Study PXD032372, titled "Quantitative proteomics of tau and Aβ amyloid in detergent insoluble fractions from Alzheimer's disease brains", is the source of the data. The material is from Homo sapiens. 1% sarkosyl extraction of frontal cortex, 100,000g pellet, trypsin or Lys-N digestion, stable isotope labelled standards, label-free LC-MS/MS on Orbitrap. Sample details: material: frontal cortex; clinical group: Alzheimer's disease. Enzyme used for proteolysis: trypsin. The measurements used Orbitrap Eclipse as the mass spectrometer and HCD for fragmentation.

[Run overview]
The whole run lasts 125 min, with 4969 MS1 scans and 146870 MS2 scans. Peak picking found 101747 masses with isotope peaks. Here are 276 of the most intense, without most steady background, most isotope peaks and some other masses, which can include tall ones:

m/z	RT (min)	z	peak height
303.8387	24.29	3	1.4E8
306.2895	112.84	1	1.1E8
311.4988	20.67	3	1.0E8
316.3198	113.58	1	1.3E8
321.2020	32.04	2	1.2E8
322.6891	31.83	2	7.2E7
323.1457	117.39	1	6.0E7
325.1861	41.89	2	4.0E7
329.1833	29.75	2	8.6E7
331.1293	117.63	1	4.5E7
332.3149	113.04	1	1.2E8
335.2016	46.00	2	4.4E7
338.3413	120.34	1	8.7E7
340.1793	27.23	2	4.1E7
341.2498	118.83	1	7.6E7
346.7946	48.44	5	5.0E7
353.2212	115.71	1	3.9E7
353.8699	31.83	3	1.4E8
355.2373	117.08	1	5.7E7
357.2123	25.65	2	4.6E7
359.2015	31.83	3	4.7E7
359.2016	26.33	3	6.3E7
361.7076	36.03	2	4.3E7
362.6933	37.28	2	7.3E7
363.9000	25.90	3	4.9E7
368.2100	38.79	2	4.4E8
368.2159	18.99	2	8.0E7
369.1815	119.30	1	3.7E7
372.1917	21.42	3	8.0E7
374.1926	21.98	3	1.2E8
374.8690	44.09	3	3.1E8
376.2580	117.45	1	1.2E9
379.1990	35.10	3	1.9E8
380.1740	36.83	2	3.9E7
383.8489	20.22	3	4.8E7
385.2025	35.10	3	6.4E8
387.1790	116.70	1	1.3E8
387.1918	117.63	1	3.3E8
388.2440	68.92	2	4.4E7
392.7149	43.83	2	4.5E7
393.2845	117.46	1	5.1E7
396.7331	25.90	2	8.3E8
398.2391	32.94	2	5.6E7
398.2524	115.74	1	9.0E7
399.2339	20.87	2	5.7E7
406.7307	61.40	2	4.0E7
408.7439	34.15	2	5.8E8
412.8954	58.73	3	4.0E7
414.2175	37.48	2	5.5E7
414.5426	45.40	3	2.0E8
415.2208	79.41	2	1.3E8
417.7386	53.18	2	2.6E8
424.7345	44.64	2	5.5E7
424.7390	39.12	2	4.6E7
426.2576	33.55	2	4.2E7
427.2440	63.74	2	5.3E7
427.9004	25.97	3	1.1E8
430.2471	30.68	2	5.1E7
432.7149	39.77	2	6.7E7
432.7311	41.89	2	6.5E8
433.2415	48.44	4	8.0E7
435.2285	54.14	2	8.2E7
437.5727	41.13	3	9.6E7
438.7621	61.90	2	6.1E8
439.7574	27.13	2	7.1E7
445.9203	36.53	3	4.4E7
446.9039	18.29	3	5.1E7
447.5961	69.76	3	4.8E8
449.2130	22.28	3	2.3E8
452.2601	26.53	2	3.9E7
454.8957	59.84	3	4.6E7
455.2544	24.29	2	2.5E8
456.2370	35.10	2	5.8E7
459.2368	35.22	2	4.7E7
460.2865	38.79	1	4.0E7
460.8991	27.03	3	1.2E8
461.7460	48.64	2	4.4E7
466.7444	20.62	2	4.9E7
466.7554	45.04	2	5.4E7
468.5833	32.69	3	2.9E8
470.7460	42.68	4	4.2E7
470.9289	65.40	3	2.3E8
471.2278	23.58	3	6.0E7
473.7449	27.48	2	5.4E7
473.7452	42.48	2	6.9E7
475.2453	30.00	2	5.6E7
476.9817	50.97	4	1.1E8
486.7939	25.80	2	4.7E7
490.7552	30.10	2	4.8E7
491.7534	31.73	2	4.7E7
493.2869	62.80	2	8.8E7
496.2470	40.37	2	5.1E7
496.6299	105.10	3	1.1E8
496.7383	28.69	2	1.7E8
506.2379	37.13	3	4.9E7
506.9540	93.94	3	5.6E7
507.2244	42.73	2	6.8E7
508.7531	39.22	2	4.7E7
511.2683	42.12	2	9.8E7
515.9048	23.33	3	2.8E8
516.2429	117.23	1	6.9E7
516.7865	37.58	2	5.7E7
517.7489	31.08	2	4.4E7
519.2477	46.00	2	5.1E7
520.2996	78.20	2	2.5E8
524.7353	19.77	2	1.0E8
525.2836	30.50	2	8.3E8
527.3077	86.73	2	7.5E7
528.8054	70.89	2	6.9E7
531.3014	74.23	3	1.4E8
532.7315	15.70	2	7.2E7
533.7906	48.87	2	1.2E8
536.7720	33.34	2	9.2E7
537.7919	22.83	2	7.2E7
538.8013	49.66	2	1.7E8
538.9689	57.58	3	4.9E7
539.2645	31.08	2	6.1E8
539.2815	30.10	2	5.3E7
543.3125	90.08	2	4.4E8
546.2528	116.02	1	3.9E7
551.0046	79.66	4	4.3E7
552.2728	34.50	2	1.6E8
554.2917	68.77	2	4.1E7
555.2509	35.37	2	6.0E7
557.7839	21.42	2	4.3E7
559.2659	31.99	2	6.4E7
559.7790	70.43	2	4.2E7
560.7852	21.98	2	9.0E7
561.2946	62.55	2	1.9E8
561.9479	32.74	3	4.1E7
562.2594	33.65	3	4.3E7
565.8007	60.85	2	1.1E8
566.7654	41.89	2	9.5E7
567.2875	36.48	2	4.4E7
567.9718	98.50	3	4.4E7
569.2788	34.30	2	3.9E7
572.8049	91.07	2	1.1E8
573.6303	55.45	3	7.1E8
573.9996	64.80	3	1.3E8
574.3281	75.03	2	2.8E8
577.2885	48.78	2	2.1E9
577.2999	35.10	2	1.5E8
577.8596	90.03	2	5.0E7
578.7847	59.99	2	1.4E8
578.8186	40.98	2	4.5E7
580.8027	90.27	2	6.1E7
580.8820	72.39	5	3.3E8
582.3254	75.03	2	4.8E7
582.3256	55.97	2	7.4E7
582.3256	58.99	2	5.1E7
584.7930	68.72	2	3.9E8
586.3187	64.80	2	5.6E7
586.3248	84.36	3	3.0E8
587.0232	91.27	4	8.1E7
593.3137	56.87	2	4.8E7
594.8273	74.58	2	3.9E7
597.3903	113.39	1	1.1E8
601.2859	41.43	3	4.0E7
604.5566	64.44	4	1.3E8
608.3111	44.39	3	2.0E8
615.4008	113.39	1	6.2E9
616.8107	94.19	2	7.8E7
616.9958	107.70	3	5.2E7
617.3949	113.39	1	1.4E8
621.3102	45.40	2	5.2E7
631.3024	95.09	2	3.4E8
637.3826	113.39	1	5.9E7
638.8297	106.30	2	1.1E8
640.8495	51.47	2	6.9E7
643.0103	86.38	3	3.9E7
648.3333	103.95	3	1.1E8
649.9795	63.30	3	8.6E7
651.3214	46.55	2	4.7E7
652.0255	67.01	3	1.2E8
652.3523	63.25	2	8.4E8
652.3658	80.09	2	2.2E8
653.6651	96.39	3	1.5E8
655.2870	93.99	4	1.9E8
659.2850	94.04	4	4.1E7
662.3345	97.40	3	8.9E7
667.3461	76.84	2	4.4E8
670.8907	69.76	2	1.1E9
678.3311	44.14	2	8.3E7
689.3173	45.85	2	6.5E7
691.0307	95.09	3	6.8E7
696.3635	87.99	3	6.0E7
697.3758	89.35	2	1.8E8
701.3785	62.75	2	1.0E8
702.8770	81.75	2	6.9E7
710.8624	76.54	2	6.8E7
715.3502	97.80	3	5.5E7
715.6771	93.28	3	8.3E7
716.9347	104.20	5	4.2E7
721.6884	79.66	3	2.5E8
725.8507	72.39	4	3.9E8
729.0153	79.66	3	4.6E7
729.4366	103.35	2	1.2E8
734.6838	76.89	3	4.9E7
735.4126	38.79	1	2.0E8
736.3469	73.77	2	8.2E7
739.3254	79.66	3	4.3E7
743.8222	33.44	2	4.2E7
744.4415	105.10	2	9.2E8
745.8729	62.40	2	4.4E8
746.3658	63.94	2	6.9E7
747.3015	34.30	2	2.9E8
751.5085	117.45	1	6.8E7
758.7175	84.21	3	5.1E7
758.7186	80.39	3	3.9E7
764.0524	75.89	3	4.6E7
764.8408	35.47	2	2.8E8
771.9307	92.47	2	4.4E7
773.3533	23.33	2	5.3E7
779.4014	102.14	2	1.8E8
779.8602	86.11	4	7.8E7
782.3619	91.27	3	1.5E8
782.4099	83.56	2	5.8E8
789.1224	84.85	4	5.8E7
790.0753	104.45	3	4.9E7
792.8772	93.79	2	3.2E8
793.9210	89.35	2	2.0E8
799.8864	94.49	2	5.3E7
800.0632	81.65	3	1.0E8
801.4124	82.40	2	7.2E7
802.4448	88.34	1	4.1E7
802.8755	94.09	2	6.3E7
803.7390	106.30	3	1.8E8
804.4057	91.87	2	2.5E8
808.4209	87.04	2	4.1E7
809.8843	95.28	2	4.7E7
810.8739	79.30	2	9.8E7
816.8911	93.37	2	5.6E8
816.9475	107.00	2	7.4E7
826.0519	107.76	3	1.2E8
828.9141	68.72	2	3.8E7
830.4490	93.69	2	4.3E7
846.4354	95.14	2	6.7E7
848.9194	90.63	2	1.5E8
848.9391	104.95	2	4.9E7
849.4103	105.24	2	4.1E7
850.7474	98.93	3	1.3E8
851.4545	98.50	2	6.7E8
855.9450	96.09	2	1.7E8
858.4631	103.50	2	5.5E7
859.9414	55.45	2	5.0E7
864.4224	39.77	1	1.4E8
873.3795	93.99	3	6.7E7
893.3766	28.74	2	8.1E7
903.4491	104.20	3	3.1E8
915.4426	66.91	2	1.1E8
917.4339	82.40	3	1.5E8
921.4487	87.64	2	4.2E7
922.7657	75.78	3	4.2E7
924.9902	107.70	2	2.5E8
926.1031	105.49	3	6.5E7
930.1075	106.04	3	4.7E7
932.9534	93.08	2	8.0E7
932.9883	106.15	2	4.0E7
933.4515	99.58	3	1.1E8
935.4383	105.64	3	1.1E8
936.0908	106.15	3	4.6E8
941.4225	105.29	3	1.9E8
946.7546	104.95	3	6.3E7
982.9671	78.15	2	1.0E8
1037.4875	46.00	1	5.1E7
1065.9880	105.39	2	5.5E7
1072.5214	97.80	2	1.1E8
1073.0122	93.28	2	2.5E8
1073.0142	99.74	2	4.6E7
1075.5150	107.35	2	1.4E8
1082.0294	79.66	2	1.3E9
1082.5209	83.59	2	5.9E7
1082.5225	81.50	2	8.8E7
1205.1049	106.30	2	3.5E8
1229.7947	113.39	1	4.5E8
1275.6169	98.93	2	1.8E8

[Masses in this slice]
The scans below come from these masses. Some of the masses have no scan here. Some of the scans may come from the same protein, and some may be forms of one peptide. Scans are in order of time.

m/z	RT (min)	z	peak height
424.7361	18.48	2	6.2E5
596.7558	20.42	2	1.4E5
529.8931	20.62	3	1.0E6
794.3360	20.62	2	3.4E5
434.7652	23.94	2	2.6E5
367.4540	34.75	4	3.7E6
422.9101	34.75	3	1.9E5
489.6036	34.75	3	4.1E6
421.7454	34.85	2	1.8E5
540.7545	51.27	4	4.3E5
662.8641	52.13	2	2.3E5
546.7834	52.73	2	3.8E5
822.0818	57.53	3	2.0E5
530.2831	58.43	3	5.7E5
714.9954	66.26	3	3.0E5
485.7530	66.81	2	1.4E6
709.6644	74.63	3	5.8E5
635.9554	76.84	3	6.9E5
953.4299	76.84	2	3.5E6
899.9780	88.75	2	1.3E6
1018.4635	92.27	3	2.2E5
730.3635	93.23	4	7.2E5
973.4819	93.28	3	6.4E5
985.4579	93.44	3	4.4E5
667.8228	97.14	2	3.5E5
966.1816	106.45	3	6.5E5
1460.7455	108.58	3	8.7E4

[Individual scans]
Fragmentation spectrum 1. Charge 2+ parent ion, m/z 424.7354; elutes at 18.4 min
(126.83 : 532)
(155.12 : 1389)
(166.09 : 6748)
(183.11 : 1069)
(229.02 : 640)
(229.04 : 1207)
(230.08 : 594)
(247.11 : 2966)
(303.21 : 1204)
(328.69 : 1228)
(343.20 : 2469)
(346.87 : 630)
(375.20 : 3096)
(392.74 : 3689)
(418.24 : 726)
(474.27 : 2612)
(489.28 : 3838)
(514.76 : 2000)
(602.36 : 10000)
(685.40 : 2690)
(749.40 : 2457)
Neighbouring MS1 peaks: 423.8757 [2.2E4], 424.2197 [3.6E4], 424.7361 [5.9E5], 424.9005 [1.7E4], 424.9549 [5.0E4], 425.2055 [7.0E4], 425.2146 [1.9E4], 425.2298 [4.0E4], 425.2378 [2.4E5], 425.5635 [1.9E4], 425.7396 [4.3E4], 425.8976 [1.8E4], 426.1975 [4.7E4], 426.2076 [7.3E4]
Interpreted peaks: 247.11 b2, 303.21 y2, 343.20 y6-CH4SO++, 375.20 y6++, 392.74 prec-CH4SO++, 418.24 y3, 489.28 y4, 602.36 y5, 685.40 y6-CH4SO, 749.40 y6
Peptide call: VM[Oxidation]LADRK, 99%

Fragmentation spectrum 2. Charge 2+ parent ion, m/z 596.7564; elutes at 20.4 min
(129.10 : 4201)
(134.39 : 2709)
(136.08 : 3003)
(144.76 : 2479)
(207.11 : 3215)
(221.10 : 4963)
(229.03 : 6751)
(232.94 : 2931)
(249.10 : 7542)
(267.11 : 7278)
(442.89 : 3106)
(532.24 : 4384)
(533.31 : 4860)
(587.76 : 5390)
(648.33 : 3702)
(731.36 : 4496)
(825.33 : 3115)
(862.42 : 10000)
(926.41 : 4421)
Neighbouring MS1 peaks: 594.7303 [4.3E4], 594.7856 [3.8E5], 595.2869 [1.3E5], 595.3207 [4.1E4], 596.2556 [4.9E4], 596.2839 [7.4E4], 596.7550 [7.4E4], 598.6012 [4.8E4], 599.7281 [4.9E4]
Interpreted peaks: 249.10 b2-H2O, 267.11 b2, 532.24 y9++, 533.31 y5, 587.76 prec-H2O++, 648.33 y6, 862.42 y8-CH4SO, 926.41 y8
Peptide call: EHMM[Oxidation]DGVTTR, 70%; EHM[Oxidation]MDGVTTR, 20%
The peaks do not settle the modification site.

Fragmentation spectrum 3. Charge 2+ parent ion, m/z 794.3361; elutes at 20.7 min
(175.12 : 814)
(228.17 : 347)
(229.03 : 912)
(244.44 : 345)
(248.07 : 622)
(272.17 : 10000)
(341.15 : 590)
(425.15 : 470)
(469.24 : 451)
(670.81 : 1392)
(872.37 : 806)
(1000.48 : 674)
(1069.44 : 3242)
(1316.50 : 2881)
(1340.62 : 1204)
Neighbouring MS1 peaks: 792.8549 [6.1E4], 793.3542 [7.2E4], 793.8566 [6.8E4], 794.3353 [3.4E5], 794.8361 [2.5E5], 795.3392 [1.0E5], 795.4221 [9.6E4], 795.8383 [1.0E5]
Interpreted peaks: 175.12 y1, 248.07 b2, 272.17 y2, 341.15 internal-PGAD, 469.24 internal-PGADK, 670.81 y13++, 872.37 y8, 1316.50 b13
Peptide call: SC[Carbamidomethyl]PGADKGPDTDDPR, 90%

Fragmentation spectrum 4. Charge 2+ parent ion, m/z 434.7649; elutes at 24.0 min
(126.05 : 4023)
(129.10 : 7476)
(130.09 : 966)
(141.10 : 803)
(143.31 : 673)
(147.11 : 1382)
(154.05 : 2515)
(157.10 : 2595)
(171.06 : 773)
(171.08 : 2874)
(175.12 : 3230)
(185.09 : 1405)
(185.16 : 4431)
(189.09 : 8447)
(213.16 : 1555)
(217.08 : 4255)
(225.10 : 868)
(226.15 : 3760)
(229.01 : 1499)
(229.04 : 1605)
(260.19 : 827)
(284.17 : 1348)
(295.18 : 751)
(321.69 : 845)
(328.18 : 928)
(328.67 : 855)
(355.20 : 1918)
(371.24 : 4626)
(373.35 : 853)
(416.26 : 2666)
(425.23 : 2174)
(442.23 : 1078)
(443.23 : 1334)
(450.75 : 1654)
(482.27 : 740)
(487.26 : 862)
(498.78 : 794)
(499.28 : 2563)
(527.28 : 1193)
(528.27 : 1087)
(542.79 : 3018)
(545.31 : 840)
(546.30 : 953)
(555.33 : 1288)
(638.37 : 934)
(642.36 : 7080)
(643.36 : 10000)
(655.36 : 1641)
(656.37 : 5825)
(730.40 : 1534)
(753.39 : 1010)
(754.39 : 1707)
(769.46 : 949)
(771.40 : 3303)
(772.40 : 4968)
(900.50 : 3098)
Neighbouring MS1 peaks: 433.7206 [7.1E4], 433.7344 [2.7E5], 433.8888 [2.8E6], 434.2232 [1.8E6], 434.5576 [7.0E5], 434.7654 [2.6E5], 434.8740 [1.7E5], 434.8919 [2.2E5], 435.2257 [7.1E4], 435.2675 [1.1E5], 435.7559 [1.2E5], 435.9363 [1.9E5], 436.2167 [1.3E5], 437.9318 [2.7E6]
Interpreted peaks: 129.10 y1-H2O, 130.09 y1-NH3, 147.11 y1, 185.16 a2, 213.16 b2, 284.17 y2, 555.33 y5, 638.37 y6-H2O, 656.37 y6, 769.46 y7
Peptide call: VLTALSHK, 85%
Probably co-isolated: SESPKEPEQLR/3 at m/z 433.89, with 175.12 y1, 217.08 b2, 416.26 y3, 545.31 y4, 642.36 y5, 771.40 y6

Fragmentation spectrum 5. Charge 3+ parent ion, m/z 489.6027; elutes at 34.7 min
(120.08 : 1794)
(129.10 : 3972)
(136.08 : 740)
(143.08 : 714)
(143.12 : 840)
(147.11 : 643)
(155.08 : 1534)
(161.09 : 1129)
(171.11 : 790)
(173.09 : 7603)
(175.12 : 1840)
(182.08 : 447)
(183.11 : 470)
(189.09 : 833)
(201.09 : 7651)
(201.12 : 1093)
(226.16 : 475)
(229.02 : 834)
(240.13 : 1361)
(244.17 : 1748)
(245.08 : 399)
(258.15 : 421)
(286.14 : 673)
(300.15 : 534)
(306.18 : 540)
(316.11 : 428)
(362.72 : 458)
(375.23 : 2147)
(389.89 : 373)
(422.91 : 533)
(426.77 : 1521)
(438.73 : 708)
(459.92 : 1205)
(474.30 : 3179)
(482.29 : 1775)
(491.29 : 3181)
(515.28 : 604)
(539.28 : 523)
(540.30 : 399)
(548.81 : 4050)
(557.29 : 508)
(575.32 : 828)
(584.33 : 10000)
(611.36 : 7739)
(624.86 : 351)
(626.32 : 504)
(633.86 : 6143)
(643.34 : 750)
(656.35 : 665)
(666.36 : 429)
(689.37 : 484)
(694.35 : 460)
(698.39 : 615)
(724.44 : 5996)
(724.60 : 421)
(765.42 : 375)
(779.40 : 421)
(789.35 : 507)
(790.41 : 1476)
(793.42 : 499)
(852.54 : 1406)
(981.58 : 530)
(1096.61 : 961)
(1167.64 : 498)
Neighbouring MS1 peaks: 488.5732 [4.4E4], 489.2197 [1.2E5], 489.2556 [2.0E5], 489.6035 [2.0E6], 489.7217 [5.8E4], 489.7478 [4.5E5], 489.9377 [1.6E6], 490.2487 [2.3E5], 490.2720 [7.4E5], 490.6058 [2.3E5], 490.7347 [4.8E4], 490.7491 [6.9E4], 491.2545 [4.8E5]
Interpreted peaks: 143.12 internal-VA-CO, 171.11 internal-VA, 173.09 a2, 175.12 y1, 183.11 internal-VT-H2O, 201.09 b2, 201.12 internal-VT, 240.13 internal-EK-H2O, 245.08 internal-DE, 258.15 internal-EK, 286.14 internal-VAD, 300.15 b3, 306.18 y5++, 316.11 internal-ADE, 362.72 y6++, 375.23 y3, 389.89 y10+++, 422.91 y11+++, 426.77 y7++, 474.30 y4, 482.29 y8-H2O++, 491.29 y8++, 540.30 y9-NH3++, 548.81 y9++, 575.32 y10-H2O++, 584.33 y10++, 611.36 y5, 624.86 y11-H2O++, 633.86 y11++, 689.37 y12-H2O++, 698.39 y12++, 724.44 y6, 852.54 y7, 981.58 y8, 1096.61 y9, 1167.64 y10
Peptide call: AEVADEKLHVTVR, 99%

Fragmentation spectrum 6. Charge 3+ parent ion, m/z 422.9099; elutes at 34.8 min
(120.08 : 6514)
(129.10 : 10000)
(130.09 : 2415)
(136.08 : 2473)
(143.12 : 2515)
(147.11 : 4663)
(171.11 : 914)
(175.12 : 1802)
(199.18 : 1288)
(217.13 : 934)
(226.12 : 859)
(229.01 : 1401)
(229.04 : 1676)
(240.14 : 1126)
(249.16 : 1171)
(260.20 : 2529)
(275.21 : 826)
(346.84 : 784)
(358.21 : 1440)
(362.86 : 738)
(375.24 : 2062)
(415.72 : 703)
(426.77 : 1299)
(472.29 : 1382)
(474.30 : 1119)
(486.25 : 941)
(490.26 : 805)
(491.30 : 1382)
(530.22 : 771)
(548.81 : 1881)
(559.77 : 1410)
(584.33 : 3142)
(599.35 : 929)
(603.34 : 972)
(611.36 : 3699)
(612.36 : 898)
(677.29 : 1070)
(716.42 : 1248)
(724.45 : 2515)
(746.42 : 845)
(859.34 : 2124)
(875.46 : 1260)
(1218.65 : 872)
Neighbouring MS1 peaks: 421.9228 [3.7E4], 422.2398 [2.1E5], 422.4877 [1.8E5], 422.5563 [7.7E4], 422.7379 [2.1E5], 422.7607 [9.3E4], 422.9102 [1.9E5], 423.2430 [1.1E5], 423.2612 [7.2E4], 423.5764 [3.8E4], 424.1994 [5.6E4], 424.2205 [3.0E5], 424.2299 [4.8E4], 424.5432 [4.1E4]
Relative to scan 5, the neutral mass is about 200.08 Da lighter. The two peak together, so the shorter may have broken off the longer in the ion source. The peaks in common include that scan's y3, y4, y5, y6, y7++, y8++, y9++ and y10++.
Interpreted peaks: 143.12 a2, 171.11 b2, 175.12 y1, 358.21 y3-NH3, 375.24 y3, 426.77 y7++, 474.30 y4, 491.30 y8++, 548.81 y9++, 584.33 y10++, 611.36 y5, 724.45 y6, 875.46 b8-NH3
Peptide call: VADEKLHVTVR, 99%

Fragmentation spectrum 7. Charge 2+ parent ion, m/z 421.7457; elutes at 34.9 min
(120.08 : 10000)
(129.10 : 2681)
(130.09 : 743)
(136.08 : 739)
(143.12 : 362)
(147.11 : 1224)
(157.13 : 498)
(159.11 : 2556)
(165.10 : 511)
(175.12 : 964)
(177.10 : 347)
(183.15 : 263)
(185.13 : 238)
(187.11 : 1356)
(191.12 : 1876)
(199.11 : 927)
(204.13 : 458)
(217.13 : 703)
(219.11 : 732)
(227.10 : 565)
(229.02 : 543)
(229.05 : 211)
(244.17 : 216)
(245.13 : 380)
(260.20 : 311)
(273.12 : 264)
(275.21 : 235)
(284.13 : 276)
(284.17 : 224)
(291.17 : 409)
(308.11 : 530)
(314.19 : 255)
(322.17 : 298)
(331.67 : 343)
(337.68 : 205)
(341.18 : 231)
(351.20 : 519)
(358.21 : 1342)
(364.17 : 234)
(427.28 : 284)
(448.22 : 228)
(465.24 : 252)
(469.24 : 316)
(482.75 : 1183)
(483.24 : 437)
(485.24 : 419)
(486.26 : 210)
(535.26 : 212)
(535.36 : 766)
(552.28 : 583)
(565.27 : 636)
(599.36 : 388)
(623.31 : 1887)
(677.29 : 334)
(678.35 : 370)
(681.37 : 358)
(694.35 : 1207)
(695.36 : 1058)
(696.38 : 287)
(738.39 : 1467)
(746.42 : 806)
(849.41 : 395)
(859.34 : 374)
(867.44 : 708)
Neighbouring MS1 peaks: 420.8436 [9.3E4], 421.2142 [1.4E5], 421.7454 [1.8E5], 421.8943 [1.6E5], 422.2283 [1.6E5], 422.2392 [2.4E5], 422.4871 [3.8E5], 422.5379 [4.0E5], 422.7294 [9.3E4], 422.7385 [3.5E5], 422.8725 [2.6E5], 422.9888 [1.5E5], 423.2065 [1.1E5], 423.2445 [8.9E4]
Interpreted peaks: no assignments
Peptide call: not identified

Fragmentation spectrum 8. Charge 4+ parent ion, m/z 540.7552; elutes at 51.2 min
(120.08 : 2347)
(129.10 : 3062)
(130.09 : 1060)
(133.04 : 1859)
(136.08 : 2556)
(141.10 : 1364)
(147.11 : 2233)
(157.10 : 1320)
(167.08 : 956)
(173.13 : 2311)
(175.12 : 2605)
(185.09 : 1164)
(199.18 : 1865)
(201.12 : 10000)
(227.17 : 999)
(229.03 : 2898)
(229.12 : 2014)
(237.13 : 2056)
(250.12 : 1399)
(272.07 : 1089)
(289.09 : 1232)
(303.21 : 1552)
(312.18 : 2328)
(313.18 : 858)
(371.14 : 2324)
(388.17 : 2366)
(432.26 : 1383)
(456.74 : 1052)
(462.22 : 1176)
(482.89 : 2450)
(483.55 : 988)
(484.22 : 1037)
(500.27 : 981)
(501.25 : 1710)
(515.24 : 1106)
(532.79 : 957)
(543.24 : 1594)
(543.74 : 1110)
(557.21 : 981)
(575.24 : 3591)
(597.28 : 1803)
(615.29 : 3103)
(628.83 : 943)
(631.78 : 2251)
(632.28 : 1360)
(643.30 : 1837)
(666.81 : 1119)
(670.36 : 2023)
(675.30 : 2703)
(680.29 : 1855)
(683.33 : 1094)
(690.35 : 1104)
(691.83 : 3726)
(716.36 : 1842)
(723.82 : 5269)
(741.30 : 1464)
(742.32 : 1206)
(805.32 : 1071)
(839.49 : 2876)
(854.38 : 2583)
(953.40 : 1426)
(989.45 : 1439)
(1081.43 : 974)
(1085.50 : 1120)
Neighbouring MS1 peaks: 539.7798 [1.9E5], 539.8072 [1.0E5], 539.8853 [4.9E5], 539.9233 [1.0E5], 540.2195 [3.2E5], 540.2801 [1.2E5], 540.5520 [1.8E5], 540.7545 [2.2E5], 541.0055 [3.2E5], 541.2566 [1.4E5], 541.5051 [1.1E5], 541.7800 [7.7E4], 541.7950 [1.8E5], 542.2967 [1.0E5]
Interpreted peaks: 133.04 Imm-C(cam), 175.12 y1, 272.07 b2-NH3, 289.09 b2, 303.21 y2, 371.14 b3-NH3, 388.17 b3, 432.26 y3, 482.89 y12+++, 484.22 b4-NH3, 501.25 b4, 543.24 y9-CH4SO++, 575.24 y9++, 597.28 b5-H2O, 615.29 b5, 631.78 y10++, 643.30 y11-CH4SO++, 670.36 y5, 675.30 y11++, 691.83 y12-CH4SO++, 723.82 y12++, 989.45 y8
Peptide call: QC[Carbamidomethyl]VINVPSLC[Carbamidomethyl]GM[Oxidation]DHTEKR, 99%

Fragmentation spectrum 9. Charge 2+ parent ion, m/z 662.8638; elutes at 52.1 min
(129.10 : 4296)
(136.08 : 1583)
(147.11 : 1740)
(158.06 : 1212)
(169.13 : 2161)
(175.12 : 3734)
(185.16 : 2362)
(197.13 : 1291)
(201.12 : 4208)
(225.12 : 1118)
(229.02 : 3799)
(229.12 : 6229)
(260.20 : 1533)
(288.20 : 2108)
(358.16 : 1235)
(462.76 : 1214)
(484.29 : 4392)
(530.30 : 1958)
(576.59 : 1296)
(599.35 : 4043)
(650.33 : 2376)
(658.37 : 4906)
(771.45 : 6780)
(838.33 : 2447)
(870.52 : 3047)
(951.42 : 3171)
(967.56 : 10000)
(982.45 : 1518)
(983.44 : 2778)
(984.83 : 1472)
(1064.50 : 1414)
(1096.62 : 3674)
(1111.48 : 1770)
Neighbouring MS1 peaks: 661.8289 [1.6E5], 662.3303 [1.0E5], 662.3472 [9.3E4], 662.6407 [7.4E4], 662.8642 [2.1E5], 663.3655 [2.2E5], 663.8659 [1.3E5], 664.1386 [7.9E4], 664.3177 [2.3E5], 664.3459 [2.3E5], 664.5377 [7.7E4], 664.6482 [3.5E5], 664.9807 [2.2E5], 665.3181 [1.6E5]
Interpreted peaks: 169.13 internal-PV-CO, 175.12 y1, 197.13 internal-PV, 201.12 a2, 229.12 b2, 288.20 y2, 358.16 b3, 484.29 y8++, 530.30 y4, 658.37 y5, 771.45 y6, 870.52 y7, 967.56 y8, 1096.62 y9
Peptide call: VEEPVLQNQIR, 99%

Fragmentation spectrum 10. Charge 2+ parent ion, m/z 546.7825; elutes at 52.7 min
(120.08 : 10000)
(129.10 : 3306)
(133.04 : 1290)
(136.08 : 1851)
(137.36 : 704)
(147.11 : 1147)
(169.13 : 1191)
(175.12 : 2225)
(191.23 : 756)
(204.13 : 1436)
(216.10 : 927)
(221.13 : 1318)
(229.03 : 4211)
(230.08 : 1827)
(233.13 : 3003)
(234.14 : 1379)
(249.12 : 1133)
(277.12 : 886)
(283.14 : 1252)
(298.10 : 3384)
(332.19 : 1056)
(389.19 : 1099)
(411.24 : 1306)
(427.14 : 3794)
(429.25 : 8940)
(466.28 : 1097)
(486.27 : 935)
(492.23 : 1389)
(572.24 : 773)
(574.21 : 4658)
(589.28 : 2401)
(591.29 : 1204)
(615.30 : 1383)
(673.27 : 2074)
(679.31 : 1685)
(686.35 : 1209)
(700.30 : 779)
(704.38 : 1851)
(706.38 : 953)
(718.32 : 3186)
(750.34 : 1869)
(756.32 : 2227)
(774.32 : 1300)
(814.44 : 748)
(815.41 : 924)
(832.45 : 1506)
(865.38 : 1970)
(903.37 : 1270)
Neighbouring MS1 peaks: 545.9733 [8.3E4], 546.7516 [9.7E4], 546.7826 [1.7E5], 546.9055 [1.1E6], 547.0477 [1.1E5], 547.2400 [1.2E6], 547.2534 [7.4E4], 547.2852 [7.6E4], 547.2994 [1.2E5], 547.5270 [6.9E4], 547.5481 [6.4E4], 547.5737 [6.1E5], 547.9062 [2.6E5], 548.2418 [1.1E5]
Interpreted peaks: 129.10 y1-H2O, 147.11 y1, 233.13 a2, 234.14 y2, 389.19 b3, 492.23 y4, 591.29 y5, 704.38 y6, 814.44 y7-H2O, 815.41 y7-NH3, 832.45 y7
Peptide call: M[Oxidation]LQLVEESK, 90%
Probably co-isolated: C[Carbamidomethyl]HEFVTFEC[Carbamidomethyl]PGAGK/3 at m/z 546.91, with 204.13 y2, 298.10 b2, 332.19 y4, 427.14 b3, 429.25 y5, 574.21 b4, 589.28 y6, 673.27 b5, 718.32 y7, 774.32 b6, 865.38 y8

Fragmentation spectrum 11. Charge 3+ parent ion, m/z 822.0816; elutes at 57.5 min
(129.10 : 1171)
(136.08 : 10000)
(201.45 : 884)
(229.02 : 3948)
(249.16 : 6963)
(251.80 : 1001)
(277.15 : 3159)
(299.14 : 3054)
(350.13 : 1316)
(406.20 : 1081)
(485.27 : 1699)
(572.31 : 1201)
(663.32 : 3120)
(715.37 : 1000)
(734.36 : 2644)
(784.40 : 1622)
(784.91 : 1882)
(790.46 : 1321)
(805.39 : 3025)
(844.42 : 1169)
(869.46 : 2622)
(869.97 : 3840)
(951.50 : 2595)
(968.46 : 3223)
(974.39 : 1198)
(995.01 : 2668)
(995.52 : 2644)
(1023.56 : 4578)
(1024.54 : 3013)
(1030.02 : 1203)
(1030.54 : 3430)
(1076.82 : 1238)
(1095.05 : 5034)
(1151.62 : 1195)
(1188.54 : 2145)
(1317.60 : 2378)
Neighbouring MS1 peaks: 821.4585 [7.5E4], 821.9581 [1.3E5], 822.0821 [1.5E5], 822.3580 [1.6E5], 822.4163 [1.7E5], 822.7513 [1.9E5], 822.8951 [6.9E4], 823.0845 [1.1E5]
Interpreted peaks: 129.10 y1-H2O, 136.08 Imm-Y, 249.16 a2, 277.15 b2, 406.20 b3, 485.27 y5, 572.31 y6, 784.40 y17++, 805.39 b16++, 869.46 y19++, 869.97 y19++ M+1, 1023.56 y11, 1030.02 y22++, 1151.62 y12
Peptide call: YLEASYGLGQGSSKPASPVSPSGPK, 90%

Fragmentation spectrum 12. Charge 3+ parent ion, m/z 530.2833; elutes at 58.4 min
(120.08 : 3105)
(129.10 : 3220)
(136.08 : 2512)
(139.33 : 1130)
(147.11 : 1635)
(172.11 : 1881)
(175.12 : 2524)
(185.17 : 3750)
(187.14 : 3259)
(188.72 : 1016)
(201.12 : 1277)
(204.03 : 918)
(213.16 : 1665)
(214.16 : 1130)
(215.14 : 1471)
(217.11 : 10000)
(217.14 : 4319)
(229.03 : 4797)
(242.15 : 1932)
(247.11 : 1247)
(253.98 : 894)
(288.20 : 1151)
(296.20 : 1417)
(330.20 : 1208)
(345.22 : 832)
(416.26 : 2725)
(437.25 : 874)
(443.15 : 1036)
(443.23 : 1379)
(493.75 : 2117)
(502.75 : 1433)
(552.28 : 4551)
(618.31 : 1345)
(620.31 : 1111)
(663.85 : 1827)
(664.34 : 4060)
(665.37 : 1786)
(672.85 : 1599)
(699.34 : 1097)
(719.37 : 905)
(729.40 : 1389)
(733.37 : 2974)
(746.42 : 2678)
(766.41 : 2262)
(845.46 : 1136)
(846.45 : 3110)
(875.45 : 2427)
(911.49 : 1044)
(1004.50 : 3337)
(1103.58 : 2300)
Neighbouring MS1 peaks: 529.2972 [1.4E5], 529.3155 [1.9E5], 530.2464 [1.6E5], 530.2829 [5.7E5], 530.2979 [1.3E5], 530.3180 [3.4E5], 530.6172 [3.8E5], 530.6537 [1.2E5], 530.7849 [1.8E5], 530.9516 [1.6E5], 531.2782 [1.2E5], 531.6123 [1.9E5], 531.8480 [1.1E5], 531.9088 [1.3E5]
Interpreted peaks: 175.12 y1, 217.14 a2, 242.15 internal-AGI, 288.20 y2, 345.22 y3, 416.26 y4, 493.75 y9-H2O++, 502.75 y9++, 552.28 y10++, 663.85 y12-H2O++, 664.34 y12-NH3++, 672.85 y12++, 699.34 b13-NH3++, 729.40 y13++, 746.42 y7, 875.45 y8, 1004.50 y9, 1103.58 y10
Peptide call: MLQLVEESKDAGIR, 99%

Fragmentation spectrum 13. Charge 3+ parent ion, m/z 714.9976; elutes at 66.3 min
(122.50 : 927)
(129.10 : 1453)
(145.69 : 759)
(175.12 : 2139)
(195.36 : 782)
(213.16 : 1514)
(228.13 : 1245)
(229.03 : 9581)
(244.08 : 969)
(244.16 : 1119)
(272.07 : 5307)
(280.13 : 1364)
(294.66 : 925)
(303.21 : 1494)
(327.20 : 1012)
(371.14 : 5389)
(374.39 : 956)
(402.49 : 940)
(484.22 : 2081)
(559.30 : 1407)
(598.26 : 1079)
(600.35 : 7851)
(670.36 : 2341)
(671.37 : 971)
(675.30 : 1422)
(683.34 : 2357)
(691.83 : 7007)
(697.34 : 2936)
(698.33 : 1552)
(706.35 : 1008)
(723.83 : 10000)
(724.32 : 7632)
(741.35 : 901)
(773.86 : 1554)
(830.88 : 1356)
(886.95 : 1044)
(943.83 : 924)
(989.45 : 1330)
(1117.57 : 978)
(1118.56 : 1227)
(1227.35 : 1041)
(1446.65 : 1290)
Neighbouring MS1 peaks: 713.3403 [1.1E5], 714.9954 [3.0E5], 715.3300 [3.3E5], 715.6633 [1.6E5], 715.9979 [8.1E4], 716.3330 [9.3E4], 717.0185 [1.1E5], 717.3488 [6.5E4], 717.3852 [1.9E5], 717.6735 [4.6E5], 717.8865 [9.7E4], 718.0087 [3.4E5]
Compared with scan 8, this peptide measures about 17.02 Da lighter. The peaks in common include scan 8's y1, y2, y5, y8, y11++ and y12++. Shifted by that mass: that scan's b2 to 272.07, b3 to 371.14, b4 to 484.22, b5 to 598.26.
Interpreted peaks: 175.12 y1, 244.08 a2, 272.07 b2, 303.21 y2, 327.20 internal-VIN, 371.14 b3, 484.22 b4, 598.26 b5, 670.36 y5, 675.30 y11++, 691.83 y12-CH4SO++, 697.34 b6, 723.83 y12++, 989.45 y8, 1446.65 y12
Peptide call: [Gln->pyro-Glu]-QC[Carbamidomethyl]VINVPSLC[Carbamidomethyl]GM[Oxidation]DHTEKR, 99%

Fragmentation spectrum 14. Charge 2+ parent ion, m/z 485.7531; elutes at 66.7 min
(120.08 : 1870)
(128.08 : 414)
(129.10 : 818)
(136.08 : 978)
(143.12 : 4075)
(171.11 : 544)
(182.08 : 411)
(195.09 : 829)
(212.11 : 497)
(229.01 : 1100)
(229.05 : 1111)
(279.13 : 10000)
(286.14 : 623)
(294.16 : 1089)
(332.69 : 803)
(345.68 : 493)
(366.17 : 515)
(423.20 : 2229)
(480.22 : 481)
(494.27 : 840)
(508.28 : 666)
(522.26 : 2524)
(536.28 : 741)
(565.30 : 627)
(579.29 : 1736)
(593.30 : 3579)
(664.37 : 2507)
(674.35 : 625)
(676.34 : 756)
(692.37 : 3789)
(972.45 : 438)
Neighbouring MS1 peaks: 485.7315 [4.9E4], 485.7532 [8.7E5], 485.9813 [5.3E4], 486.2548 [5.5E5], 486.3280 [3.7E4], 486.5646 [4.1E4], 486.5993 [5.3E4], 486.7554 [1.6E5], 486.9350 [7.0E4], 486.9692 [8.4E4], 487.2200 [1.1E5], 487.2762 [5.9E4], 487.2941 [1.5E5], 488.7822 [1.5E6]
Interpreted peaks: 136.08 Imm-Y, 143.12 a2, 171.11 b2, 182.08 y1, 195.09 internal-HG, 279.13 y2, 286.14 b3, 294.16 internal-HGV, 366.17 internal-DIH, 423.20 internal-DIHG, 508.28 a5, 536.28 b5, 593.30 b6, 664.37 a7, 692.37 b7
Peptide call: GIDIHGVPY, 95%

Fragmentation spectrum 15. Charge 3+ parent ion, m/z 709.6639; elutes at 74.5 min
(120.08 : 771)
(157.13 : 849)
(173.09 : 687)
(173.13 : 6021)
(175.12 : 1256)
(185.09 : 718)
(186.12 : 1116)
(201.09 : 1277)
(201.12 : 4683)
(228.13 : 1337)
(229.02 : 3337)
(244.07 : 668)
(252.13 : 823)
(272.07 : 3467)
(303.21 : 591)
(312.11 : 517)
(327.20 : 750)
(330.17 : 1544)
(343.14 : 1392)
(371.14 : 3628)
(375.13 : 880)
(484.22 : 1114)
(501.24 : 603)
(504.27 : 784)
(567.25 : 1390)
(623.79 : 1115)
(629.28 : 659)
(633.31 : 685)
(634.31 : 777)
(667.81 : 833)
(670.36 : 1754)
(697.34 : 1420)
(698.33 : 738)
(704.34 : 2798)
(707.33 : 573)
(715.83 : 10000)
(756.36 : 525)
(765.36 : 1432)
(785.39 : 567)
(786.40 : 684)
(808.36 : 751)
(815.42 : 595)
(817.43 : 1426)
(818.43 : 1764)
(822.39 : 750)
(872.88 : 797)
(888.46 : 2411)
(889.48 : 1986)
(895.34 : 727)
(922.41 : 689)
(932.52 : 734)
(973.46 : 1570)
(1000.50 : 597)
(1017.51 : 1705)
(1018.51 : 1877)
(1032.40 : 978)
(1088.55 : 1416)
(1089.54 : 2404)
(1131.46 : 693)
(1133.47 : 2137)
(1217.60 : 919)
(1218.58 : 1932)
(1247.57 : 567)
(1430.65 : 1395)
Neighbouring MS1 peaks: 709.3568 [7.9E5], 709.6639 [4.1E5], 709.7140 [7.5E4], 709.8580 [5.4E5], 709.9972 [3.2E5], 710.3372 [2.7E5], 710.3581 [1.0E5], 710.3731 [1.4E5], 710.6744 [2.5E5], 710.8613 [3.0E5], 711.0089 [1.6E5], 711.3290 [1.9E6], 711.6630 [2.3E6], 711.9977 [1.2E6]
Relative to scan 13, the neutral mass is about 16.00 Da lighter. The peaks in common include that scan's b2, b3, b4, b6, y1, y2 and y5. Moved by the same mass, divided by the ion's charge: scan 13's y8 to 973.46, y12 to 1430.65, y12++ to 715.83.
Interpreted peaks: 175.12 y1, 244.07 a2, 272.07 b2, 303.21 y2, 327.20 internal-VIN, 343.14 a3, 371.14 b3, 484.22 b4, 567.25 y9++, 623.79 y10++, 670.36 y5, 697.34 b6, 707.33 y12-NH3++, 715.83 y12++, 756.36 y13-H2O++, 765.36 y13++, 785.39 y6, 822.39 y14++, 973.46 y8, 1133.47 y9, 1430.65 y12
Peptide call: [Gln->pyro-Glu]-QC[Carbamidomethyl]VINVPSLC[Carbamidomethyl]GMDHTEKR, 99%
Probably co-isolated: SLEAEALAEDIEK/2 at m/z 709.36, with 201.12 b2, 330.17 b3, 504.27 y4, 633.31 y5, 704.34 y6, 817.43 y7, 1017.51 y9, 1088.55 y10

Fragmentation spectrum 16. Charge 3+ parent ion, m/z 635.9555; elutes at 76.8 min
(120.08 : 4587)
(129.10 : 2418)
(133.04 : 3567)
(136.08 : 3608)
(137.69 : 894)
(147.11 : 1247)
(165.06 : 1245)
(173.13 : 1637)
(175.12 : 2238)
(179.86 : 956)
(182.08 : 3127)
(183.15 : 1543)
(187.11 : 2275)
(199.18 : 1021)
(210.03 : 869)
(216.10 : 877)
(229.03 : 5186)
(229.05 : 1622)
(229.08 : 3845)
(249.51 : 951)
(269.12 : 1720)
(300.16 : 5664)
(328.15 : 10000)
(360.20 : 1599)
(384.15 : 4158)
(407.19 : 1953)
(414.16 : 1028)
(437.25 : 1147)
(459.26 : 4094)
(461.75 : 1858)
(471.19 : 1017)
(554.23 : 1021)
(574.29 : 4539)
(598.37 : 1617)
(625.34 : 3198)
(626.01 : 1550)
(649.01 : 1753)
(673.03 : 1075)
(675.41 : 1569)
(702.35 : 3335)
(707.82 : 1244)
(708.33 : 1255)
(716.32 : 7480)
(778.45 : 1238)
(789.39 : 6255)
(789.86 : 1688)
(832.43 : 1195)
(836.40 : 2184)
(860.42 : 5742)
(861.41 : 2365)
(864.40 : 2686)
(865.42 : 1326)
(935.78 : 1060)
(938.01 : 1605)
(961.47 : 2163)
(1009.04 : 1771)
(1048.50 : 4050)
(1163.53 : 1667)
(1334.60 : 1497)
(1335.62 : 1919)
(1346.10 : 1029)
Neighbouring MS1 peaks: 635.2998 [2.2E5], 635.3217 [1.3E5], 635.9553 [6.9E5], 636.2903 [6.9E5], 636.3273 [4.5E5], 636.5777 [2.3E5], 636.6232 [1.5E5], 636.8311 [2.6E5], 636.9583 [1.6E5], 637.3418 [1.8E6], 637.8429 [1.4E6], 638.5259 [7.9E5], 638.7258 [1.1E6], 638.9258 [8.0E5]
Interpreted peaks: 120.08 Imm-F, 175.12 y1, 216.10 internal-SQ, 229.08 b2, 269.12 internal-PGN, 300.16 a3, 328.15 b3, 360.20 y3, 384.15 internal-PGND, 459.26 y4, 471.19 internal-PGNDS, 574.29 y5, 702.35 y6, 707.82 y14-NH3++, 716.32 y14++, 789.39 y7, 789.86 y15++, 860.42 y8, 961.47 y9, 1048.50 y10, 1163.53 y11, 1334.60 y13
Peptide call: [Acetyl]-ADVFPGNDSTASQDVANR, 99%

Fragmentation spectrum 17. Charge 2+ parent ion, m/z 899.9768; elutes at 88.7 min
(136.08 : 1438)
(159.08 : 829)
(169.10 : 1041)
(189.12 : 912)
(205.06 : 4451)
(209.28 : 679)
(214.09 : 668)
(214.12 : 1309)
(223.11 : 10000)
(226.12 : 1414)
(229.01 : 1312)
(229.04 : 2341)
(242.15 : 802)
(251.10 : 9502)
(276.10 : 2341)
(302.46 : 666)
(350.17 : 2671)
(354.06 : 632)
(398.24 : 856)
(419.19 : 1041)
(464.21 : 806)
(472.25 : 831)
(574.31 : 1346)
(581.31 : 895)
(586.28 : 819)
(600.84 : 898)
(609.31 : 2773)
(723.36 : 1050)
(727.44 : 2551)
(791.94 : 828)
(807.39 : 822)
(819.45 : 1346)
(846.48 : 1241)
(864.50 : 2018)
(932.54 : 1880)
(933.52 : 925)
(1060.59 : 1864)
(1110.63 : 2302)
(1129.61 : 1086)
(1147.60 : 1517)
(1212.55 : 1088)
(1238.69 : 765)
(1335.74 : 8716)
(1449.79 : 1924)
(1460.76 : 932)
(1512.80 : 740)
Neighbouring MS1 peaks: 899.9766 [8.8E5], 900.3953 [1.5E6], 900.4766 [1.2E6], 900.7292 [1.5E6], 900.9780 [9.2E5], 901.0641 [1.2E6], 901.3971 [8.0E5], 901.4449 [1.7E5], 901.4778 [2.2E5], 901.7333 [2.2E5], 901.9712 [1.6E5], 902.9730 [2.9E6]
Interpreted peaks: 136.08 Imm-Y, 159.08 internal-SA, 189.12 y2, 214.12 internal-VN, 223.11 a2, 226.12 internal-PQ, 242.15 internal-LQ, 251.10 b2, 350.17 b3, 464.21 b4, 609.31 internal-PQFVH, 727.44 y7, 846.48 y8-H2O, 864.50 y8, 1110.63 y10, 1238.69 y11, 1335.74 y12, 1449.79 y13
Peptide call: SYVNPQFVHPILQSAV, 99%

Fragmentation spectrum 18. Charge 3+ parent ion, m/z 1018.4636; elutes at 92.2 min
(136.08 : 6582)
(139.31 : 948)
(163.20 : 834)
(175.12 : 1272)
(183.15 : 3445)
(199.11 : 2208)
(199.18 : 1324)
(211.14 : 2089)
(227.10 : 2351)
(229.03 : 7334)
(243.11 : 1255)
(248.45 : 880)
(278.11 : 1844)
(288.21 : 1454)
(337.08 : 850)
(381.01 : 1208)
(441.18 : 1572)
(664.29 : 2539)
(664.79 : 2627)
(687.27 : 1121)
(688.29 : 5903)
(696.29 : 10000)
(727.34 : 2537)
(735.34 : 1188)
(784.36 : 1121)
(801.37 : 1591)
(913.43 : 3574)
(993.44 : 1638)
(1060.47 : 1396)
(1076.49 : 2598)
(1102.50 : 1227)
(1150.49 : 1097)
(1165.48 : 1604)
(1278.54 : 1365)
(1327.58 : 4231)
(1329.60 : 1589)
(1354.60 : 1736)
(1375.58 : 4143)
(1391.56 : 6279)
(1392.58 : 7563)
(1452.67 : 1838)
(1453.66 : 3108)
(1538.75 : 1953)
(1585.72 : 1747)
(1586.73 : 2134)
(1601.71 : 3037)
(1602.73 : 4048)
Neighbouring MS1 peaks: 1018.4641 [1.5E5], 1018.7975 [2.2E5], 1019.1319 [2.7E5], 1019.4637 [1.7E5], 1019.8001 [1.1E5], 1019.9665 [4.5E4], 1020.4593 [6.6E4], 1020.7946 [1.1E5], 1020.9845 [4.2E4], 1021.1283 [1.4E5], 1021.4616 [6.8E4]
Interpreted peaks: 136.08 Imm-Y, 175.12 y1, 199.18 a2, 288.21 y2, 441.18 internal-YYN, 664.29 y12-CH4SO++, 664.79 y12-CH4SO++ M+1, 687.27 y12-H2O++, 696.29 y12++, 735.34 y6, 801.37 y14++, 913.43 b8, 993.44 y8, 1076.49 b9, 1165.48 y10, 1327.58 y12-CH4SO, 1391.56 y12, 1392.58 y12 M+1, 1452.67 b12, 1453.66 b12 M+1, 1601.71 y14, 1602.73 y14 M+1
Peptide call: LLNQEEGEYYNVPIPEGDEEGNM[Oxidation]ELR, 90%

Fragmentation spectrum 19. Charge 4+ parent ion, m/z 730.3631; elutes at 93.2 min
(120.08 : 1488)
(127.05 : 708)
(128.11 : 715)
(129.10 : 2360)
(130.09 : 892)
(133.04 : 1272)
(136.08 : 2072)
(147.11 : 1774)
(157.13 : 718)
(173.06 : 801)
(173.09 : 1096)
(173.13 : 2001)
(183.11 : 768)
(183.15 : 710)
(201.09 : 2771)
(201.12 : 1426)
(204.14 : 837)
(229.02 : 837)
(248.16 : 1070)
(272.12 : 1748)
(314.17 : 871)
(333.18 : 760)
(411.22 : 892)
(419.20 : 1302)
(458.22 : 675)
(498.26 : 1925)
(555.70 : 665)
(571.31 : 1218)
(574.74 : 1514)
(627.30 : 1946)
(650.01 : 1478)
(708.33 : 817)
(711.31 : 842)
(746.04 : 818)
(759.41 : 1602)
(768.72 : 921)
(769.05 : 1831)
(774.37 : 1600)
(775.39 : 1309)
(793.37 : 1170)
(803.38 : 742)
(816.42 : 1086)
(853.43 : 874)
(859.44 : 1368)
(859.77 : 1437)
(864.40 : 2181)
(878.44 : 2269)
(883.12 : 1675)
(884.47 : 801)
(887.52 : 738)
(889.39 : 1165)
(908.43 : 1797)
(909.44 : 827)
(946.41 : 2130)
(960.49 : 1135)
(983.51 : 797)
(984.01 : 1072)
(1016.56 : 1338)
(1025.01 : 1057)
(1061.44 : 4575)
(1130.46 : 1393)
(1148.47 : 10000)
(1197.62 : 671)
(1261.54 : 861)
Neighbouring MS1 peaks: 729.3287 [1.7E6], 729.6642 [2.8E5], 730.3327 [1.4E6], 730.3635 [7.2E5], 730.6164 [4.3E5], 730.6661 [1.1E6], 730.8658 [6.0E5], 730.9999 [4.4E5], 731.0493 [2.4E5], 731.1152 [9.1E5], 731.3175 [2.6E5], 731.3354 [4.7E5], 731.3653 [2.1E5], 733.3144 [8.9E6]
Interpreted peaks: 120.08 Imm-F, 129.10 y1-H2O, 130.09 y1-NH3, 147.11 y1, 173.06 b2, 272.12 b3, 333.18 y3, 759.41 y7, 816.42 y22+++, 859.44 y23+++, 883.12 y24+++, 887.52 y8, 960.49 y17++, 1016.56 y9, 1025.01 y18++
Peptide call: GDVAEGDLIEHFSQFGTVEKAEIIADK, 90%

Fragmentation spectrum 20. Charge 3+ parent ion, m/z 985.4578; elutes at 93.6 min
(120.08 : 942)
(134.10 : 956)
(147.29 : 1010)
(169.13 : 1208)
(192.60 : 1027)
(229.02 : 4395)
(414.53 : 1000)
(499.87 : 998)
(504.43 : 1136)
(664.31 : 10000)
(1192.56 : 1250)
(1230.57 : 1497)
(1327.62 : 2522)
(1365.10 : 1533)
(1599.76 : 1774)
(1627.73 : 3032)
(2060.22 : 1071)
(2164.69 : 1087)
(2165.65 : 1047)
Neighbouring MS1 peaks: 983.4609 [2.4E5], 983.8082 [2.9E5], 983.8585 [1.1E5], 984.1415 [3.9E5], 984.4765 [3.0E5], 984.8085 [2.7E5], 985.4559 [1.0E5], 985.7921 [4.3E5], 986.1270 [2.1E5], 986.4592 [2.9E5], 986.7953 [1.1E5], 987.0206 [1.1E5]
Interpreted peaks: 1192.56 y9, 1327.62 y22++, 1599.76 b15
Peptide call: N[Deamidated]GKPENNTMNINASIYDEIQQEM[Oxidation]KR, 40%

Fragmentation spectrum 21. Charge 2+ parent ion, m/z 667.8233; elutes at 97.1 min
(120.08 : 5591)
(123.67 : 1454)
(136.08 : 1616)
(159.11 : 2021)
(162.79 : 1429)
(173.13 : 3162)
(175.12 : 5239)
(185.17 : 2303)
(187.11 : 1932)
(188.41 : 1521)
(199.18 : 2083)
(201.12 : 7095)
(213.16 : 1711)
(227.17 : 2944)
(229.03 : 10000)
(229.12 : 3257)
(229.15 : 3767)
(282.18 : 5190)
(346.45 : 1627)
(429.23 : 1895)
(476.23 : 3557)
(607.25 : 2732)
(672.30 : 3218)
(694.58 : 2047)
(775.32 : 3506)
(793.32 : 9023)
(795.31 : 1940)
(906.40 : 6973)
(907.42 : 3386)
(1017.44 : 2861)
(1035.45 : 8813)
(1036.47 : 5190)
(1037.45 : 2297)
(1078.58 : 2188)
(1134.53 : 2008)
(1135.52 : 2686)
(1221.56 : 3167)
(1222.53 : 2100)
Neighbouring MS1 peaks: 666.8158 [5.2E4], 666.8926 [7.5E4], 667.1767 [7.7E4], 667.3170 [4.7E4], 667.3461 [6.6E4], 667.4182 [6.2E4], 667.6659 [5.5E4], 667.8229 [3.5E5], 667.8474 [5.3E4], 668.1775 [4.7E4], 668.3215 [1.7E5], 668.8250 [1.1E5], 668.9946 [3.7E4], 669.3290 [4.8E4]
Interpreted peaks: 159.11 internal-SV-CO, 173.13 a2, 175.12 y1, 187.11 internal-SV, 201.12 b2, 229.12 internal-VE, 282.18 b3-H2O, 429.23 b4, 476.23 y3, 775.32 y5-H2O, 793.32 y5, 906.40 y6, 1017.44 y7-H2O, 1035.45 y7, 1134.53 y8, 1221.56 y9
Peptide call: LSVEIW[Oxidation]DWDR, 35%; LSVEIWDW[Oxidation]DR, 15%
The peaks do not settle the modification site.

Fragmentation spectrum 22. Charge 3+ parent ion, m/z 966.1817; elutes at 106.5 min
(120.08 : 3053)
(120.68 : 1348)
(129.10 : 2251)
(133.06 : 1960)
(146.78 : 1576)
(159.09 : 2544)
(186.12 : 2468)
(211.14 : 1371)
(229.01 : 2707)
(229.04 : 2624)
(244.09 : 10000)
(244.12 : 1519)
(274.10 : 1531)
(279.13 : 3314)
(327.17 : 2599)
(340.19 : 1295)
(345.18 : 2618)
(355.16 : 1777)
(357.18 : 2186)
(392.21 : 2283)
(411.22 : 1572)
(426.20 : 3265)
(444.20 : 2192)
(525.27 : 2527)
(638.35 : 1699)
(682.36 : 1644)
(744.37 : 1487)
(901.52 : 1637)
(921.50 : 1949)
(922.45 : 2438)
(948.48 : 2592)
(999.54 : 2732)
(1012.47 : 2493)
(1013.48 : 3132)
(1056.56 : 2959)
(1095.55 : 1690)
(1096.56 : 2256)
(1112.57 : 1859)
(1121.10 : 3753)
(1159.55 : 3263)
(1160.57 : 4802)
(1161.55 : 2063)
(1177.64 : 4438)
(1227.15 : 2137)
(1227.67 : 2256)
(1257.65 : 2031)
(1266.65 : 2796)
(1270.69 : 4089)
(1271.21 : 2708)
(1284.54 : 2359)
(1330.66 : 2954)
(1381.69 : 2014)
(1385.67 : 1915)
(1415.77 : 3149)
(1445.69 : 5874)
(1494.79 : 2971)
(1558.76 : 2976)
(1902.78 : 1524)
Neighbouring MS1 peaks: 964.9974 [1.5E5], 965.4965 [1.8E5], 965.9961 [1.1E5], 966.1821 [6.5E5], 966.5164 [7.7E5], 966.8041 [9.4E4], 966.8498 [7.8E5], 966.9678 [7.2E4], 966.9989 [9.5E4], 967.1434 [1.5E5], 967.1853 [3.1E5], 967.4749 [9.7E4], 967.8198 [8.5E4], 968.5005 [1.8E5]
Interpreted peaks: 129.10 y1-H2O, 186.12 y2-H2O, 244.09 b2, 345.18 internal-VSTG, 357.18 b3, 392.21 y4, 426.20 b4-H2O, 444.20 b4, 525.27 b5-H2O, 638.35 b6-H2O, 921.50 y18++, 999.54 y20++, 1056.56 y21++, 1112.57 y22-NH3++, 1121.10 y22++, 1177.64 y23++, 1227.15 y24++, 1270.69 y25++, 1415.77 y14
Peptide call: DQLSVLENGVDIVVGTPGRLDDLVSTGK, 90%

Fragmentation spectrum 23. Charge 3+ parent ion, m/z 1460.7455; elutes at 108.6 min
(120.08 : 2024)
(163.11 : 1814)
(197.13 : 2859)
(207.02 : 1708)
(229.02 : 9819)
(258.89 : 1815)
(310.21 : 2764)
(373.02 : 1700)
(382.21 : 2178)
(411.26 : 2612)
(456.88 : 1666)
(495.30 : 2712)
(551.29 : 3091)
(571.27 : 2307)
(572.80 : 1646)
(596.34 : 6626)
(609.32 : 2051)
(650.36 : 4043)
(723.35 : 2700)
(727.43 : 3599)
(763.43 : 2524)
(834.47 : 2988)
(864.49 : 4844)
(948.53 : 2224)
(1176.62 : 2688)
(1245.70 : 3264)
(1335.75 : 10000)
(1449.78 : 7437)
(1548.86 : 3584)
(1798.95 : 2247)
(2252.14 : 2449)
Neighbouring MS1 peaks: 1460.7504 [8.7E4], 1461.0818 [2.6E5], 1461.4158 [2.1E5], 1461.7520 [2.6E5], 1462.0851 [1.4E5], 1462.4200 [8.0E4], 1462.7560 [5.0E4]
Relative to scan 17, this peptide measures about 2581.28 Da heavier. Shared peaks include scan 17's y7, y8, y12 and y13.
Interpreted peaks: 120.08 Imm-F, 197.13 internal-PV, 382.21 b4, 411.26 internal-PVLT, 495.30 b5, 551.29 internal-PPDQL, 596.34 b6, 609.32 internal-PQFVH, 650.36 internal-PPDQLV, 727.43 y7, 864.49 y8, 1245.70 b12, 1335.75 y12, 1449.78 y13, 1548.86 y14, 1798.95 y16
Peptide call: GQPVLTPPDQLVIANIDQSDFEGFSYVNPQFVHPILQSAV, 90%

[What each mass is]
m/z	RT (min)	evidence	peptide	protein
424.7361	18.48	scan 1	VM[Oxidation]LADRK	PRKCA
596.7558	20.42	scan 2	EHMM[Oxidation]DGVTTR (site uncertain)	PRKCA
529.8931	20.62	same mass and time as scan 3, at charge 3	SC[Carbamidomethyl]PGADKGPDTDDPR	PRKCA
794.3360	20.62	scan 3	SC[Carbamidomethyl]PGADKGPDTDDPR	PRKCA
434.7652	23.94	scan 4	VLTALSHK	SH2D3C
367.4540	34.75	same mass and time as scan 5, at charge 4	AEVADEKLHVTVR	PRKCA
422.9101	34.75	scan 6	VADEKLHVTVR	PRKCA
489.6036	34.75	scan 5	AEVADEKLHVTVR	PRKCA
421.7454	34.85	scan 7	unlabelled	-
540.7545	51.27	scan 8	QC[Carbamidomethyl]VINVPSLC[Carbamidomethyl]GM[Oxidation]DHTEKR	PRKCA
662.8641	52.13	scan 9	VEEPVLQNQIR	AGAP1
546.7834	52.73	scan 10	M[Oxidation]LQLVEESK	SNAP25
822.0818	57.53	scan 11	YLEASYGLGQGSSKPASPVSPSGPK	SH2D3C
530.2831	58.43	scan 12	MLQLVEESKDAGIR	SNAP25
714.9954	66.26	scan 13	[Gln->pyro-Glu]-QC[Carbamidomethyl]VINVPSLC[Carbamidomethyl]GM[Oxidation]DHTEKR	PRKCA
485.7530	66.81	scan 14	GIDIHGVPY	DDX1
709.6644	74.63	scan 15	[Gln->pyro-Glu]-QC[Carbamidomethyl]VINVPSLC[Carbamidomethyl]GMDHTEKR	PRKCA
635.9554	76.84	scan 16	[Acetyl]-ADVFPGNDSTASQDVANR	PRKCA
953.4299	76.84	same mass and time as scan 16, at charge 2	[Acetyl]-ADVFPGNDSTASQDVANR	PRKCA
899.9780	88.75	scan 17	SYVNPQFVHPILQSAV	PRKCA
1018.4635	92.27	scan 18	LLNQEEGEYYNVPIPEGDEEGNM[Oxidation]ELR	PRKCA
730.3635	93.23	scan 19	GDVAEGDLIEHFSQFGTVEKAEIIADK	HNRNPA0
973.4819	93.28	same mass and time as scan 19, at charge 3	GDVAEGDLIEHFSQFGTVEKAEIIADK	HNRNPA0
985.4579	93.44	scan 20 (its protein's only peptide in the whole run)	N[Deamidated]GKPENNTMNINASIYDEIQQEM[Oxidation]KR (only a guess)	SATB1, if the peptide is right (rests on one peptide)
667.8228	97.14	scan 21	LSVEIW[Oxidation]DWDR (only a guess)	PRKCA, if the peptide is right
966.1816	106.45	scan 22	DQLSVLENGVDIVVGTPGRLDDLVSTGK	DDX1
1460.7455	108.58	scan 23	GQPVLTPPDQLVIANIDQSDFEGFSYVNPQFVHPILQSAV	PRKCA

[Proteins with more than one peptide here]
- Scans 1, 2, 3, 5, 6, 8, 13, 15, 16, 17, 18 and 23: 10 peptides of Protein kinase C alpha type (PRKCA, P17252). These scans cover residues 2-19, 85-99, 142-159, 166-178, 277-302, 353-359, 487-496 and 633-672 of its 672 residues. Scan 21 may belong here too.
- Scans 4 and 11: 2 peptides of SH2 domain-containing protein 3C (SH2D3C, Q8N5H7). These scans cover residues 327-351 and 843-850 of its 860 residues.
- Scans 10 and 12: 2 peptides of Synaptosomal-associated protein 25 (SNAP25, P60880). These scans cover residues 32-45 of its 206 residues.
- Scans 14 and 22: 2 peptides of ATP-dependent RNA helicase DDX1 (DDX1, Q92499). These scans cover residues 331-358 and 578-586 of its 740 residues.